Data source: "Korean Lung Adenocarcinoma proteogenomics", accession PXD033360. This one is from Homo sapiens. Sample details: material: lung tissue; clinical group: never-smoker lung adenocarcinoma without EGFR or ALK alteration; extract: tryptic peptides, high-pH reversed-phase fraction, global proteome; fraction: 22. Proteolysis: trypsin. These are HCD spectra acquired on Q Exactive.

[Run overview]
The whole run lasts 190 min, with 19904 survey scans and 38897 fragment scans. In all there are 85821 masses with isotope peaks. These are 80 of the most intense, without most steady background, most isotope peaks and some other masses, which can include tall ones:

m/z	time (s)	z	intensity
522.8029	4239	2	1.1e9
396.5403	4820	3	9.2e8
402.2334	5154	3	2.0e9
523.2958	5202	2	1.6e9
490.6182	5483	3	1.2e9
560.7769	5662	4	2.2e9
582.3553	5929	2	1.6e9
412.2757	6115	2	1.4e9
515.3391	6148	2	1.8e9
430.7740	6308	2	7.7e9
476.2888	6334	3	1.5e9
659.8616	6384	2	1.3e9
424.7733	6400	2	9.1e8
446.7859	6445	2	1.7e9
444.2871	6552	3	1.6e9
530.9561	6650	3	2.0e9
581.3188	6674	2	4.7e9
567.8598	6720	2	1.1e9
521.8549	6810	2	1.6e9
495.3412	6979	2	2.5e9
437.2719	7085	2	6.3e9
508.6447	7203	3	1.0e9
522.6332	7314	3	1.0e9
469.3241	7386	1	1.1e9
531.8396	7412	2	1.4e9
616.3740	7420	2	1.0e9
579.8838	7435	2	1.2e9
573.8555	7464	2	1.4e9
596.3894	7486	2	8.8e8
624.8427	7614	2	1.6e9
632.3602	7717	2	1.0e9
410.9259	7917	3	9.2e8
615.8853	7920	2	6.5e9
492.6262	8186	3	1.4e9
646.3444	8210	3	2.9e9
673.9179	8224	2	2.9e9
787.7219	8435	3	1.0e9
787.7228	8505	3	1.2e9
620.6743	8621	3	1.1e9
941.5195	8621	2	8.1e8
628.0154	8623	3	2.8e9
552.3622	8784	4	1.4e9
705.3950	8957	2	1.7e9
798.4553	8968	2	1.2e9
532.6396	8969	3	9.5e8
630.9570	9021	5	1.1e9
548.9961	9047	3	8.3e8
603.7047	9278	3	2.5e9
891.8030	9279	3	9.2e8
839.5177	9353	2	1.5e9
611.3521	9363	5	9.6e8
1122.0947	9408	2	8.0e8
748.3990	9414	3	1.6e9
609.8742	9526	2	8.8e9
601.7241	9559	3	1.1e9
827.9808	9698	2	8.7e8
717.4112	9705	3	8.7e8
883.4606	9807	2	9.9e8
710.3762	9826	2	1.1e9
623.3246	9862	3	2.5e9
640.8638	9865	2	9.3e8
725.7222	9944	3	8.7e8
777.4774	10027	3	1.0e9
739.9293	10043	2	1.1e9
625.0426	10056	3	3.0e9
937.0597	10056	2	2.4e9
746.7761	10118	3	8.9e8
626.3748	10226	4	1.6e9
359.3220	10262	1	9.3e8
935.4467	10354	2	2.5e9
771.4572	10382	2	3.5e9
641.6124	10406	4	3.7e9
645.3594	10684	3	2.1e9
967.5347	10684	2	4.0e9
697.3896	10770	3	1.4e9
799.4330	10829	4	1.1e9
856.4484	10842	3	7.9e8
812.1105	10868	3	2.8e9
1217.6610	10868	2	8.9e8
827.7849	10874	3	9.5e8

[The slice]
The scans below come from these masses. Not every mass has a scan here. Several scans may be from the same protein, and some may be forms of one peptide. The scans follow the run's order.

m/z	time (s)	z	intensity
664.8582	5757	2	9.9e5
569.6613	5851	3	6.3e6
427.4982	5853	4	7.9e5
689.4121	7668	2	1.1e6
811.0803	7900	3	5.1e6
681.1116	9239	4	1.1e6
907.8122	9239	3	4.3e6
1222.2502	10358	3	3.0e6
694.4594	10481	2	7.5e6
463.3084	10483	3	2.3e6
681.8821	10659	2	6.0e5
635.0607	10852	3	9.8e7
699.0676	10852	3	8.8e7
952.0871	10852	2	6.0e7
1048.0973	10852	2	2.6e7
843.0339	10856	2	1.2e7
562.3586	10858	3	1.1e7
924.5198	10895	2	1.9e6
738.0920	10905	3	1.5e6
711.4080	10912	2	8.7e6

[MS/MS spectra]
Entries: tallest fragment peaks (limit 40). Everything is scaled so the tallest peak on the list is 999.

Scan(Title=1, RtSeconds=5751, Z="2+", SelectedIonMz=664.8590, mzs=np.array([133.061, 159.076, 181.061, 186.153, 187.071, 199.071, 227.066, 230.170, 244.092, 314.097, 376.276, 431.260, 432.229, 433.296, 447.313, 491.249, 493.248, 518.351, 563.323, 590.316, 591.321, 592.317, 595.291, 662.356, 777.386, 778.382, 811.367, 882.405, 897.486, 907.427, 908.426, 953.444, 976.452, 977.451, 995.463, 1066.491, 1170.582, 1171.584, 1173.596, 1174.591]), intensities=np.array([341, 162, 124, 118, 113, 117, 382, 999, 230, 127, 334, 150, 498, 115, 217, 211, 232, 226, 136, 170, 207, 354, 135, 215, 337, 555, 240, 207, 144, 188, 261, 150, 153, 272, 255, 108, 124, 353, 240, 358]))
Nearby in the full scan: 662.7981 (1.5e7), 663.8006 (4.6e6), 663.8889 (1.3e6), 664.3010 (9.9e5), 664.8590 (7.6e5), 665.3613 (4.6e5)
Explained peaks:
mz,ion
376.276,y1
447.313,y2
518.351,y3
897.486,y6
432.229,b2
595.291,b3
811.367,b5
882.405,b6
953.444,b7
230.170,intact tag
Likeliest peptide: (+229.16)-SDYSEAAK(+229.16)
Estimated probability: 99%
Lower-ranked matches: n/a

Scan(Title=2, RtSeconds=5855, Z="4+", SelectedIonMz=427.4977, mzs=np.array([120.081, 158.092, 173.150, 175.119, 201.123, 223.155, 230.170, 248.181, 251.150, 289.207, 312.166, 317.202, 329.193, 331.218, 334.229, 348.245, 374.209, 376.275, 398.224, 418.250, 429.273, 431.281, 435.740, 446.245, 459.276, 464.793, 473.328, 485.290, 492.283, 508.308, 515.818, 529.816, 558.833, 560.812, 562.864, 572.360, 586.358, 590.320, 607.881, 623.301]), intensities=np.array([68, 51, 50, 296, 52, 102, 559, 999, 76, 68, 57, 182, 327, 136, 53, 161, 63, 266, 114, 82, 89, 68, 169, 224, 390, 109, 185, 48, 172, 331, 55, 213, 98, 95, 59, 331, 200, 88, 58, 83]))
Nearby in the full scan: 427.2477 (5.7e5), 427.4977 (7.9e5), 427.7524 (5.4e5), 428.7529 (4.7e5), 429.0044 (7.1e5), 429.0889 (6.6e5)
Explained peaks:
mz,ion
376.275,y1
473.328,y2
429.273,y5²⁺
464.793,y6²⁺
508.308,y7²⁺
558.833,y8²⁺
331.218,b1
459.276,b2
590.320,b3
431.281,a2
230.170,intact tag
Likeliest peptide: (+229.16)-TQMTSAVREPK(+229.16) with an M+1 precursor
Estimated probability: 99%
Lower-ranked matches: n/a

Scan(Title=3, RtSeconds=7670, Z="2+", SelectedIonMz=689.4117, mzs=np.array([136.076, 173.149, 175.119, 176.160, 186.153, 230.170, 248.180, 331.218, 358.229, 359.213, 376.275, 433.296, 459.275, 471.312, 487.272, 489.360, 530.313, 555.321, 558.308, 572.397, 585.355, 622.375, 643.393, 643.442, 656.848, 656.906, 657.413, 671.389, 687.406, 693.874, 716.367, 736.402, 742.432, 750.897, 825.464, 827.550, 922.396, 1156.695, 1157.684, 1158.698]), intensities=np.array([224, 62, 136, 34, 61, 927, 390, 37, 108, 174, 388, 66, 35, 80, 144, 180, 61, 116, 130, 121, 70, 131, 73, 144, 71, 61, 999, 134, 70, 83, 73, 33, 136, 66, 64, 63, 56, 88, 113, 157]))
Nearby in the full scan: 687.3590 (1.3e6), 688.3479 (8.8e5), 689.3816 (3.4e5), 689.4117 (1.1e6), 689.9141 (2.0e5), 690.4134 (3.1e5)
Explained peaks:
mz,ion
376.275,y1
489.360,y2
359.213,b1
487.272,b2
558.308,b3
671.389,b4
742.432,b5
572.397,y3-CH4SO
827.550,y6-CH4SO
825.464,b6-CH4SO
331.218,a1
459.275,a2
530.313,a3
643.393,a4
657.413,p-CH4SO²⁺
230.170,intact tag
Likeliest peptide: (+229.16)-EQAIAM(+15.99)LK(+229.16)
Estimated probability: 99%
Lower-ranked matches: n/a

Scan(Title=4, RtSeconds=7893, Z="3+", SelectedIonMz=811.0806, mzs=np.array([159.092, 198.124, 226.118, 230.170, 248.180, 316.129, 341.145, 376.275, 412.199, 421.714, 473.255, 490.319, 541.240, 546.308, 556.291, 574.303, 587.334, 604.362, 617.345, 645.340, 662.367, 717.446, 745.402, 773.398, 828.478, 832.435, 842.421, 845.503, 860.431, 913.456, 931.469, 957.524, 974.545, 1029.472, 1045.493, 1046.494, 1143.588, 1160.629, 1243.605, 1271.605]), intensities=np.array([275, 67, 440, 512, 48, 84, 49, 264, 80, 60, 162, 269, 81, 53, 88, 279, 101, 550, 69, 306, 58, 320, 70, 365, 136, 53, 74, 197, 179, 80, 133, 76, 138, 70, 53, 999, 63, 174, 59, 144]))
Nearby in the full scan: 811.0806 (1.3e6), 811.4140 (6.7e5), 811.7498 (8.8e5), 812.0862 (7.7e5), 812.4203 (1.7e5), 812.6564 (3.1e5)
Explained peaks:
mz,ion
376.275,y1
490.319,y2
604.362,y3
717.446,y4
845.503,y5
974.545,y6
1160.629,y7
473.255,b3
574.303,b4
645.340,b5
773.398,b6
860.431,b7
931.469,b8
1046.494,b9
1271.605,b11
587.334,y3-NH3
828.478,y5-NH3
957.524,y6-NH3
1143.588,y7-NH3
556.291,b4-H2O
842.421,b7-H2O
913.456,b8-H2O
1029.472,b9-NH3
546.308,a4
617.345,a5
745.402,a6
832.435,a7
1243.605,a11
198.124,internal-PQ-CO
226.118,internal-PQ
316.129,internal-WE
341.145,internal-DPQ
412.199,internal-PQW
541.240,internal-PQWE
159.092,imm W
230.170,intact tag
Likeliest peptide: (+229.16)-GGETAQSADPQWEQLNNK(+229.16)
Estimated probability: 99%
Lower-ranked matches: n/a

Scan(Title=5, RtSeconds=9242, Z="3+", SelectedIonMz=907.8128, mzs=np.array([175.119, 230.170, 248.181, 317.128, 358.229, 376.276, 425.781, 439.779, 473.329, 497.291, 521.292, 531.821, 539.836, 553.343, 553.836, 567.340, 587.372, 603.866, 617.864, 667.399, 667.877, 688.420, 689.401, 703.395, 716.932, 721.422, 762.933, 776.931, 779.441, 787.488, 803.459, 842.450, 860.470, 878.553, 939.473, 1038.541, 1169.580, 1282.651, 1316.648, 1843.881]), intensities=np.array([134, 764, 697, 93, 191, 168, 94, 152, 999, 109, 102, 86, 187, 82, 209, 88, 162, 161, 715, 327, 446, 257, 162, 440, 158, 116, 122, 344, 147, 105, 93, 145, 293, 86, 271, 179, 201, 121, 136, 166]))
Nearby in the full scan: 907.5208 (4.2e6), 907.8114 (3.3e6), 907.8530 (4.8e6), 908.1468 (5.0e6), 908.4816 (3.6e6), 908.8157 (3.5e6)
Explained peaks:
mz,ion
175.119,y1
779.441,y7
939.473,y8
1038.541,y9
1169.580,y10
1316.648,y11
1843.881,y17
358.229,b1
521.292,b2
878.553,b3
439.779,b3²⁺
531.821,b5²⁺
567.340,b6²⁺
667.877,b8²⁺
703.395,b9²⁺
776.931,b10²⁺
842.450,b11²⁺
317.128,internal-VC(+57.02)G
230.170,intact tag
Likeliest peptide: (+229.16)-QYK(+229.16)PSASNAFMVC(+57.02)GVLYATR
Estimated probability: 99%
Lower-ranked matches: n/a

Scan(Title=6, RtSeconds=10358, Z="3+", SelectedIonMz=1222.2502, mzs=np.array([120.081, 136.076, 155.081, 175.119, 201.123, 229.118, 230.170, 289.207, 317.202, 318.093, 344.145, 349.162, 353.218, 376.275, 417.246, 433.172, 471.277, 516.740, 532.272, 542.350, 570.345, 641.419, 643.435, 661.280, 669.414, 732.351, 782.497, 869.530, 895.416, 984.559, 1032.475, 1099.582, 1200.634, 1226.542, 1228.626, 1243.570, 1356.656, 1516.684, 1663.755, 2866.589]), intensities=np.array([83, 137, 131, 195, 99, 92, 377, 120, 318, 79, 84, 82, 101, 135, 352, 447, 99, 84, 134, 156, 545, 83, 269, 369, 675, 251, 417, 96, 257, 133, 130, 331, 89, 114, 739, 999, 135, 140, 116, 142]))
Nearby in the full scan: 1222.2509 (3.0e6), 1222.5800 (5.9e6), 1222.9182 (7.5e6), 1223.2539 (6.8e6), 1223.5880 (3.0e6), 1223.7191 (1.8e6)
Explained peaks:
mz,ion
175.119,y1
417.246,y3
532.272,y4
732.351,y6
895.416,y7
1032.475,y8
516.740,y8²⁺
1243.570,y10
1356.656,y11
1516.684,y12
1663.755,y13
317.202,b1
471.277,b3
570.345,b4
669.414,b5
782.497,b6
869.530,b7
984.559,b8
1099.582,b9
1228.626,b10
1226.542,y10-NH3
289.207,a1
542.350,a4
641.419,a5
1200.634,a10
155.081,internal-PG
201.123,internal-IS
229.118,internal-DL
318.093,internal-SDD
344.145,internal-DLD
349.162,internal-PNH
353.218,internal-PGVV
433.172,internal-PGYD
661.280,internal-PGYDLD
120.081,imm F
136.076,imm Y
230.170,intact tag
Likeliest peptide: (+229.16)-SPGVVISDDEPGYDLDLFC(+57.02)IPNHYAEDLER
Estimated probability: 99%
Lower-ranked matches: n/a

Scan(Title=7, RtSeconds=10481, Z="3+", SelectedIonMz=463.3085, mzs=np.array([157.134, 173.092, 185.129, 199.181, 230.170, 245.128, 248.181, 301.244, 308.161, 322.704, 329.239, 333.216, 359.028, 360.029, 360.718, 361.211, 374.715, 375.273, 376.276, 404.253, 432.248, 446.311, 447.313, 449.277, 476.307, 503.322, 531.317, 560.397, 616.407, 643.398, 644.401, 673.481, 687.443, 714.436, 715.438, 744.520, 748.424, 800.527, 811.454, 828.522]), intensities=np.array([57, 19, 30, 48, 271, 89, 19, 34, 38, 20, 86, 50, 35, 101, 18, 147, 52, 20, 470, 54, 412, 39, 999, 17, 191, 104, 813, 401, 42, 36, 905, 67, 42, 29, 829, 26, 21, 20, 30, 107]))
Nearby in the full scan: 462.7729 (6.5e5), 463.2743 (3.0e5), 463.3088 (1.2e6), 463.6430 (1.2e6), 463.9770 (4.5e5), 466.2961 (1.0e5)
Explained peaks:
mz,ion
376.276,y1
447.313,y2
560.397,y3
673.481,y4
744.520,y5
361.211,b1
432.248,b2
531.317,b3
644.401,b4
715.438,b5
828.522,b6
333.216,a1
404.253,a2
503.322,a3
616.407,a4
687.443,a5
800.527,a6
157.134,internal-LA-CO
185.129,internal-LA
230.170,intact tag
Likeliest peptide: (+229.16)-MAVLALLAK(+229.16)
Estimated probability: 99%
Lower-ranked matches: n/a

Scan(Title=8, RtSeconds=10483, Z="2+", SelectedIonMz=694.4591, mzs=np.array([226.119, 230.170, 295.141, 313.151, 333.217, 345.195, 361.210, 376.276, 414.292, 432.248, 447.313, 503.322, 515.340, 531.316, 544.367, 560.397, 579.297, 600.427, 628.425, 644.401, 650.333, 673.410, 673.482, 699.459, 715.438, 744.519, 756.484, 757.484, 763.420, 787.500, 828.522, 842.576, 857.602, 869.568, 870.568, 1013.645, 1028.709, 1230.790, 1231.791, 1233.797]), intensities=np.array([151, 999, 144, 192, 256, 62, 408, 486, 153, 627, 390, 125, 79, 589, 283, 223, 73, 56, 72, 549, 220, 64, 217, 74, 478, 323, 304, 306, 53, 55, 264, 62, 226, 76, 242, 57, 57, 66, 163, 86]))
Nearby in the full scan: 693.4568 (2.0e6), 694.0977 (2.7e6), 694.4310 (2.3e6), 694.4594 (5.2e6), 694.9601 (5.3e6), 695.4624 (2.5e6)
Same neutral mass as scan 7, in a different charge state and at about the same time. Recurring here: that scan's b4, b5, b6, y1, y2, y3, y4 and y5.
Explained peaks:
mz,ion
376.276,y1
447.313,y2
560.397,y3
673.482,y4
744.519,y5
857.602,y6
361.210,b1
432.248,b2
531.316,b3
644.401,b4
715.438,b5
828.522,b6
333.217,a1
503.322,a3
230.170,intact tag
Likeliest peptide: (+229.16)-MAVLALLAK(+229.16)
Estimated probability: 99%
Lower-ranked matches: n/a

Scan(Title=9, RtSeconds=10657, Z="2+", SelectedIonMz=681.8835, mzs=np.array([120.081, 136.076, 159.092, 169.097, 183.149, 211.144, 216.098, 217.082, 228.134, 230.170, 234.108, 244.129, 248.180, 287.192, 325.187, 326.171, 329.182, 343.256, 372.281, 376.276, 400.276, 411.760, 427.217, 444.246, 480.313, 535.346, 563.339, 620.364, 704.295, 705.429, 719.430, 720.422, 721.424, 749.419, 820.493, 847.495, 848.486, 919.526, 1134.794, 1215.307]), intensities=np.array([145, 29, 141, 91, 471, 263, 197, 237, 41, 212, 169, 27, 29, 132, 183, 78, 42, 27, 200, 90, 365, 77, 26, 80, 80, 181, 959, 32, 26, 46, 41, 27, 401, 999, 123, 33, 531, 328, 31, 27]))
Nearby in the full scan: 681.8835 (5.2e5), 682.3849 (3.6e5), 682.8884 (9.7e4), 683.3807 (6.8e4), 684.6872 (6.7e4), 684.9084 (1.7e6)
Explained peaks:
mz,ion
234.108,y2
444.246,y4
287.192,b1
400.276,b2
563.339,b3
749.419,b4
848.486,b5
919.526,b6
216.098,y2-H2O
217.082,y2-NH3
329.182,y3-H2O
427.217,y4-NH3
372.281,a2
535.346,a3
721.424,a4
820.493,a5
169.097,internal-AP
183.149,internal-PL-CO
211.144,internal-PL
228.134,internal-LN
325.187,internal-PLN
136.076,imm Y
159.092,imm W
230.170,intact tag
Likeliest peptide: (+229.16)-GLYWVAPLNT
Estimated probability: 99%
Lower-ranked matches: n/a

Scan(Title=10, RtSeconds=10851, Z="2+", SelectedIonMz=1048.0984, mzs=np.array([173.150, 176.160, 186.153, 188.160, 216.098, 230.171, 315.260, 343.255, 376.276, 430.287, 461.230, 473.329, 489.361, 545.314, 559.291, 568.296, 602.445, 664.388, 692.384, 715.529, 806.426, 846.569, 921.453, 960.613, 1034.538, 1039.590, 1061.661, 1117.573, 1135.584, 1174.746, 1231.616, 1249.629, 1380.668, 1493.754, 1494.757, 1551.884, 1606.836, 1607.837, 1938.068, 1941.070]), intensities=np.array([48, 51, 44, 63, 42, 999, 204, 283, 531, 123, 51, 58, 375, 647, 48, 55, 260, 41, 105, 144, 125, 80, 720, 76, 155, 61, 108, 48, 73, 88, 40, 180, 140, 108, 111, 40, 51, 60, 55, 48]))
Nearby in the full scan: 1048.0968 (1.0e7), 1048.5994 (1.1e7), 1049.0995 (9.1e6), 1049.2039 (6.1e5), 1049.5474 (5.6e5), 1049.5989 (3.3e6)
Explained peaks:
mz,ion
376.276,y1
489.361,y2
602.445,y3
715.529,y4
846.569,y5
960.613,y6
1061.661,y7
1174.746,y8
343.255,b1
430.287,b2
545.314,b3
692.384,b4
806.426,b5
921.453,b6
1034.538,b7
1135.584,b8
1249.629,b9
1380.668,b10
1493.754,b11
1606.836,b12
1117.573,b8-H2O
1231.616,b9-H2O
315.260,a1
664.388,a4
1039.590,p-NH3²⁺
216.098,internal-TN
230.171,intact tag
1494.757,b11 13C
1607.837,b12 13C
Likeliest peptide: (+229.16)-LSDFNDITNMLLLK(+229.16)
Estimated probability: 99%
Lower-ranked matches: n/a

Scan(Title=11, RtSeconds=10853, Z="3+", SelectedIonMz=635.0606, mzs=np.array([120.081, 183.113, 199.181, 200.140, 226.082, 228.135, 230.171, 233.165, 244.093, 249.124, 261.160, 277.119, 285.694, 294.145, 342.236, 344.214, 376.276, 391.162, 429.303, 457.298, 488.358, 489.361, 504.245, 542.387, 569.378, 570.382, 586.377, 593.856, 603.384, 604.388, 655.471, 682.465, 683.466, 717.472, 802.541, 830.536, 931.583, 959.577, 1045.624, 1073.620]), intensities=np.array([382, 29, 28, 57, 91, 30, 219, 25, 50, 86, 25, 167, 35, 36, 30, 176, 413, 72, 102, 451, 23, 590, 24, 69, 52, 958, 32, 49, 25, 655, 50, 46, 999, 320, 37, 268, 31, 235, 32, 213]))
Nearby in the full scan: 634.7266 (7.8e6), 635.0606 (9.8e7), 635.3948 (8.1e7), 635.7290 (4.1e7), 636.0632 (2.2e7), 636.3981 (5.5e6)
Explained peaks:
mz,ion
376.276,y1
489.361,y2
604.388,y3
717.472,y4
344.214,b1
457.298,b2
570.382,b3
683.466,b4
830.536,b5
959.577,b6
1073.620,b7
586.377,y3-H2O
429.303,a2
542.387,a3
655.471,a4
802.541,a5
931.583,a6
1045.624,a7
200.140,internal-NL-CO
226.082,internal-EN-H2O
228.135,internal-NL
233.165,internal-IF-CO
244.093,internal-EN
249.124,internal-FE-CO
261.160,internal-IF
277.119,internal-FE
391.162,internal-FEN
504.245,internal-IFEN
120.081,imm F
230.171,intact tag
Likeliest peptide: (+229.16)-NLLIFENLIDLK(+229.16)
Estimated probability: 99%
Lower-ranked matches: n/a

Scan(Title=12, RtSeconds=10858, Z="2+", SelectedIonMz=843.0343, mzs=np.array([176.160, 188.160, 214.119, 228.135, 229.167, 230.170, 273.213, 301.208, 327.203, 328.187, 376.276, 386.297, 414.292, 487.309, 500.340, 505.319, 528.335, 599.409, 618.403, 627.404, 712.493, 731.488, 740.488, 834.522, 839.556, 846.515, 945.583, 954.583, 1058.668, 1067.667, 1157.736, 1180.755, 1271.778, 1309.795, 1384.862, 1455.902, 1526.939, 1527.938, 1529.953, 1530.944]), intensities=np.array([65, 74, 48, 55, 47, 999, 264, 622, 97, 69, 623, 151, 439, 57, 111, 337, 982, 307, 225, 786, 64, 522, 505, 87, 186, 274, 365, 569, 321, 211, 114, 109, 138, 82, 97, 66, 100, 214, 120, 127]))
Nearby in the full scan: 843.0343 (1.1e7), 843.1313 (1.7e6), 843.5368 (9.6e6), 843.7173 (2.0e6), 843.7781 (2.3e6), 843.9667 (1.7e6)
Explained peaks:
mz,ion
376.276,y1
505.319,y2
618.403,y3
731.488,y4
846.515,y5
945.583,y6
1058.668,y7
1157.736,y8
1271.778,y9
1384.862,y10
301.208,b1
414.292,b2
528.335,b3
627.404,b4
740.488,b5
839.556,b6
954.583,b7
1067.667,b8
1180.755,b9
1309.795,b10
487.309,y2-H2O
273.213,a1
386.297,a2
500.340,a3
599.409,a4
712.493,a5
834.522,p-NH3²⁺
214.119,internal-NV
228.135,internal-LN
327.203,internal-LNV
328.187,internal-IVD
230.170,intact tag
Likeliest peptide: (+229.16)-ALNVIVDLLEK(+229.16)
Estimated probability: 99%
Lower-ranked matches: n/a

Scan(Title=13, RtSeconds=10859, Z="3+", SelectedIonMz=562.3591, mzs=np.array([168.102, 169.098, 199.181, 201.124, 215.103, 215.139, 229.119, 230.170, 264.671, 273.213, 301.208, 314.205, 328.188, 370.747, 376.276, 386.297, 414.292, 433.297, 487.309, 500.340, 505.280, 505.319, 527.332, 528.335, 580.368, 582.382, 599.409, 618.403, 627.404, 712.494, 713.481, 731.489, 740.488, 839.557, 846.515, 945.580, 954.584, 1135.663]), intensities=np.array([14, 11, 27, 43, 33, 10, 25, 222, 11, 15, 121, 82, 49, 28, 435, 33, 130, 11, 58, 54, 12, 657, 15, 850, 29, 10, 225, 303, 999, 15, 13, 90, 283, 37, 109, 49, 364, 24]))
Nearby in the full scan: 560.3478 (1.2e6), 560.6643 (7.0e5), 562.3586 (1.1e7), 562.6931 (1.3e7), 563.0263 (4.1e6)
The same neutral mass as scan 12, in a different charge state and at about the same time. The peaks in common include scan 12's b6, b7, y1, y2, y3, y4, y5 and y6.
Explained peaks:
mz,ion
376.276,y1
505.319,y2
618.403,y3
731.489,y4
846.515,y5
945.580,y6
301.208,b1
414.292,b2
528.335,b3
627.404,b4
740.488,b5
839.557,b6
954.584,b7
487.309,y2-H2O
713.481,y4-H2O
273.213,a1
386.297,a2
500.340,a3
599.409,a4
712.494,a5
201.124,internal-DL-CO
215.103,internal-VD
229.119,internal-DL
328.188,internal-IVD
230.170,intact tag
Likeliest peptide: (+229.16)-ALNVIVDLLEK(+229.16)
Estimated probability: 99%
Lower-ranked matches: n/a

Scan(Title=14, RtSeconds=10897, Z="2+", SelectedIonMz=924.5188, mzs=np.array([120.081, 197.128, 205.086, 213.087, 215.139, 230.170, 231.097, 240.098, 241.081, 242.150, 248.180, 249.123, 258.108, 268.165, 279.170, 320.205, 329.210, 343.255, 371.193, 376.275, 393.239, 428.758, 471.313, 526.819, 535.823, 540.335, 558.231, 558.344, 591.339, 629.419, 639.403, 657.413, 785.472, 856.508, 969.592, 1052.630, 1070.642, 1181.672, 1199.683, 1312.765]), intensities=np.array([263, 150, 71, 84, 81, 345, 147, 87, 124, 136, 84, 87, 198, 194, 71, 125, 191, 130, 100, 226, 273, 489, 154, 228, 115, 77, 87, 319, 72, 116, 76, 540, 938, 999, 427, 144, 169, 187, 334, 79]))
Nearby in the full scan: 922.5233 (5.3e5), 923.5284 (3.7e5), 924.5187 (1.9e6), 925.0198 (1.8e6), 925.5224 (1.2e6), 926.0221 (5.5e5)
Explained peaks:
mz,ion
279.170,y2
343.255,b1
471.313,b2
558.344,b3
657.413,b4
785.472,b5
856.508,b6
969.592,b7
1070.642,b8
1199.683,b9
1312.765,b10
540.335,b3-H2O
639.403,b4-H2O
1052.630,b8-H2O
1181.672,b9-H2O
629.419,a4
197.128,internal-LT-H2O
213.087,internal-TE-H2O
215.139,internal-LT
231.097,internal-TE
240.098,internal-QE-H2O
242.150,internal-IQ
258.108,internal-QE
371.193,internal-EIQ
120.081,imm F
230.170,intact tag
Likeliest peptide: (+229.16)-LQSVQALTEIQEFI
Estimated probability: 99%
Lower-ranked matches: n/a

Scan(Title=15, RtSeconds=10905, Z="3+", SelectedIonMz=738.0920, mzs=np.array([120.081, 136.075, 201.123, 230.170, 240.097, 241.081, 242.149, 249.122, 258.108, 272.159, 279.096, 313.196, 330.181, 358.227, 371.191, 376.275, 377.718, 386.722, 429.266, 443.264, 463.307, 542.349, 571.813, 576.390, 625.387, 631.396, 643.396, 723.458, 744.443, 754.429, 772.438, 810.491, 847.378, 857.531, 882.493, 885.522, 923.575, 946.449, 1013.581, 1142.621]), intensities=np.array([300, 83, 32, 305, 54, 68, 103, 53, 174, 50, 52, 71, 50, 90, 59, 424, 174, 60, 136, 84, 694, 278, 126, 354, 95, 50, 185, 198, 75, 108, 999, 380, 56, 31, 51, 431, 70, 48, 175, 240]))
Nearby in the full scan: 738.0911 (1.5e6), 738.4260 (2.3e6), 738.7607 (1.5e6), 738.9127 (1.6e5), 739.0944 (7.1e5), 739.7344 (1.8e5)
Explained peaks:
mz,ion
376.275,y1
463.307,y2
576.390,y3
723.458,y4
810.491,y5
923.575,y6
358.227,b1
429.266,b2
542.349,b3
643.396,b4
772.438,b5
885.522,b6
1013.581,b7
1142.621,b8
625.387,b4-H2O
754.429,b5-H2O
744.443,a5
857.531,a6
201.123,internal-IS
240.097,internal-QE-H2O
242.149,internal-IQ
258.108,internal-QE
371.191,internal-EIQ
120.081,imm F
230.170,intact tag
Likeliest peptide: (+229.16)-QALTEIQEFISFISK(+229.16)
Estimated probability: 99%
Lower-ranked matches: n/a

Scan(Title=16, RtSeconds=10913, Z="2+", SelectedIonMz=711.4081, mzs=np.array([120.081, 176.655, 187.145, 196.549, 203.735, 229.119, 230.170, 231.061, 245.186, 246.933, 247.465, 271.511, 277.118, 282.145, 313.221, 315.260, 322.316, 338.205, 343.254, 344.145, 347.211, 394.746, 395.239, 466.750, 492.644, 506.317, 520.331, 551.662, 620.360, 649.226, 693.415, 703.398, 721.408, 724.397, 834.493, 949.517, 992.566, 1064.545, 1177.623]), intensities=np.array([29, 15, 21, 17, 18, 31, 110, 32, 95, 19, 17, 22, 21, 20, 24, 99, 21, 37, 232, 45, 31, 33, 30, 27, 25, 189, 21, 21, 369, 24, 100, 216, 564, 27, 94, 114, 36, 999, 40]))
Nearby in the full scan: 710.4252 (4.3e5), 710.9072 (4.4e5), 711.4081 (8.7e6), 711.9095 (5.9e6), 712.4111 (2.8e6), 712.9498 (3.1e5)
Explained peaks:
mz,ion
245.186,y2
343.254,b1
506.317,b2
620.360,b3
721.408,b4
834.493,b5
949.517,b6
1064.545,b7
1177.623,b8
703.398,b4-H2O
315.260,a1
693.415,a4
229.119,internal-LD
231.061,internal-DD
344.145,internal-LDD
230.170,intact tag
Likeliest peptide: (+229.16)-LYNTLDDLLL
Estimated probability: 99%
Lower-ranked matches: n/a

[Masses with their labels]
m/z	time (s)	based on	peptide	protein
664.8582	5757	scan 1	(+229.16)-SDYSEAAK(+229.16)	PRKDC
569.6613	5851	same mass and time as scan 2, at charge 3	(+229.16)-TQMTSAVREPK(+229.16) with an M+1 precursor	PRKDC
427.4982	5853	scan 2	(+229.16)-TQMTSAVREPK(+229.16) with an M+1 precursor	PRKDC
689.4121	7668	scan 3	(+229.16)-EQAIAM(+15.99)LK(+229.16)	TNS3
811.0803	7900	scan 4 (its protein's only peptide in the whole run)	(+229.16)-GGETAQSADPQWEQLNNK(+229.16)	SERPIND1 (rests on one peptide)
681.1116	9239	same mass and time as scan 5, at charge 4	(+229.16)-QYK(+229.16)PSASNAFMVC(+57.02)GVLYATR	OLFM4
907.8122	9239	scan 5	(+229.16)-QYK(+229.16)PSASNAFMVC(+57.02)GVLYATR	OLFM4
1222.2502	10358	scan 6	(+229.16)-SPGVVISDDEPGYDLDLFC(+57.02)IPNHYAEDLER	HPRT1
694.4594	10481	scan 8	(+229.16)-MAVLALLAK(+229.16)	PRKDC
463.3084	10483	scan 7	(+229.16)-MAVLALLAK(+229.16)	PRKDC
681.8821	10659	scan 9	(+229.16)-GLYWVAPLNT	OLFM4
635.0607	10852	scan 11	(+229.16)-NLLIFENLIDLK(+229.16)	PRKDC
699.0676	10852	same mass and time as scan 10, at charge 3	(+229.16)-LSDFNDITNMLLLK(+229.16)	PRKDC
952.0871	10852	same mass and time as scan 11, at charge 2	(+229.16)-NLLIFENLIDLK(+229.16)	PRKDC
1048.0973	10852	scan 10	(+229.16)-LSDFNDITNMLLLK(+229.16)	PRKDC
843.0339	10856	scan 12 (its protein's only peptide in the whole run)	(+229.16)-ALNVIVDLLEK(+229.16)	SCRN3 (rests on one peptide)
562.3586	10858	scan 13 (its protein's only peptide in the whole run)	(+229.16)-ALNVIVDLLEK(+229.16)	SCRN3 (rests on one peptide)
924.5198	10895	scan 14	(+229.16)-LQSVQALTEIQEFI	PRKDC
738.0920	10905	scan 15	(+229.16)-QALTEIQEFISFISK(+229.16)	PRKDC
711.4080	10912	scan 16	(+229.16)-LYNTLDDLLL	OLFM4

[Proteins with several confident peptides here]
- Scans 1, 2, 7, 8, 10, 11, 14 and 15: 7 peptides of DNA-dependent protein kinase catalytic subunit (PRKDC, P78527). These scans cover residues 206-216, 1643-1651, 1974-1985, 2963-2970, 3129-3147 and 3656-3669 of its 4128 residues.
- Scans 5, 9 and 16: 3 peptides of Olfactomedin-4 (OLFM4, Q6UX06). These scans cover residues 286-295, 305-314 and 425-444 of its 510 residues.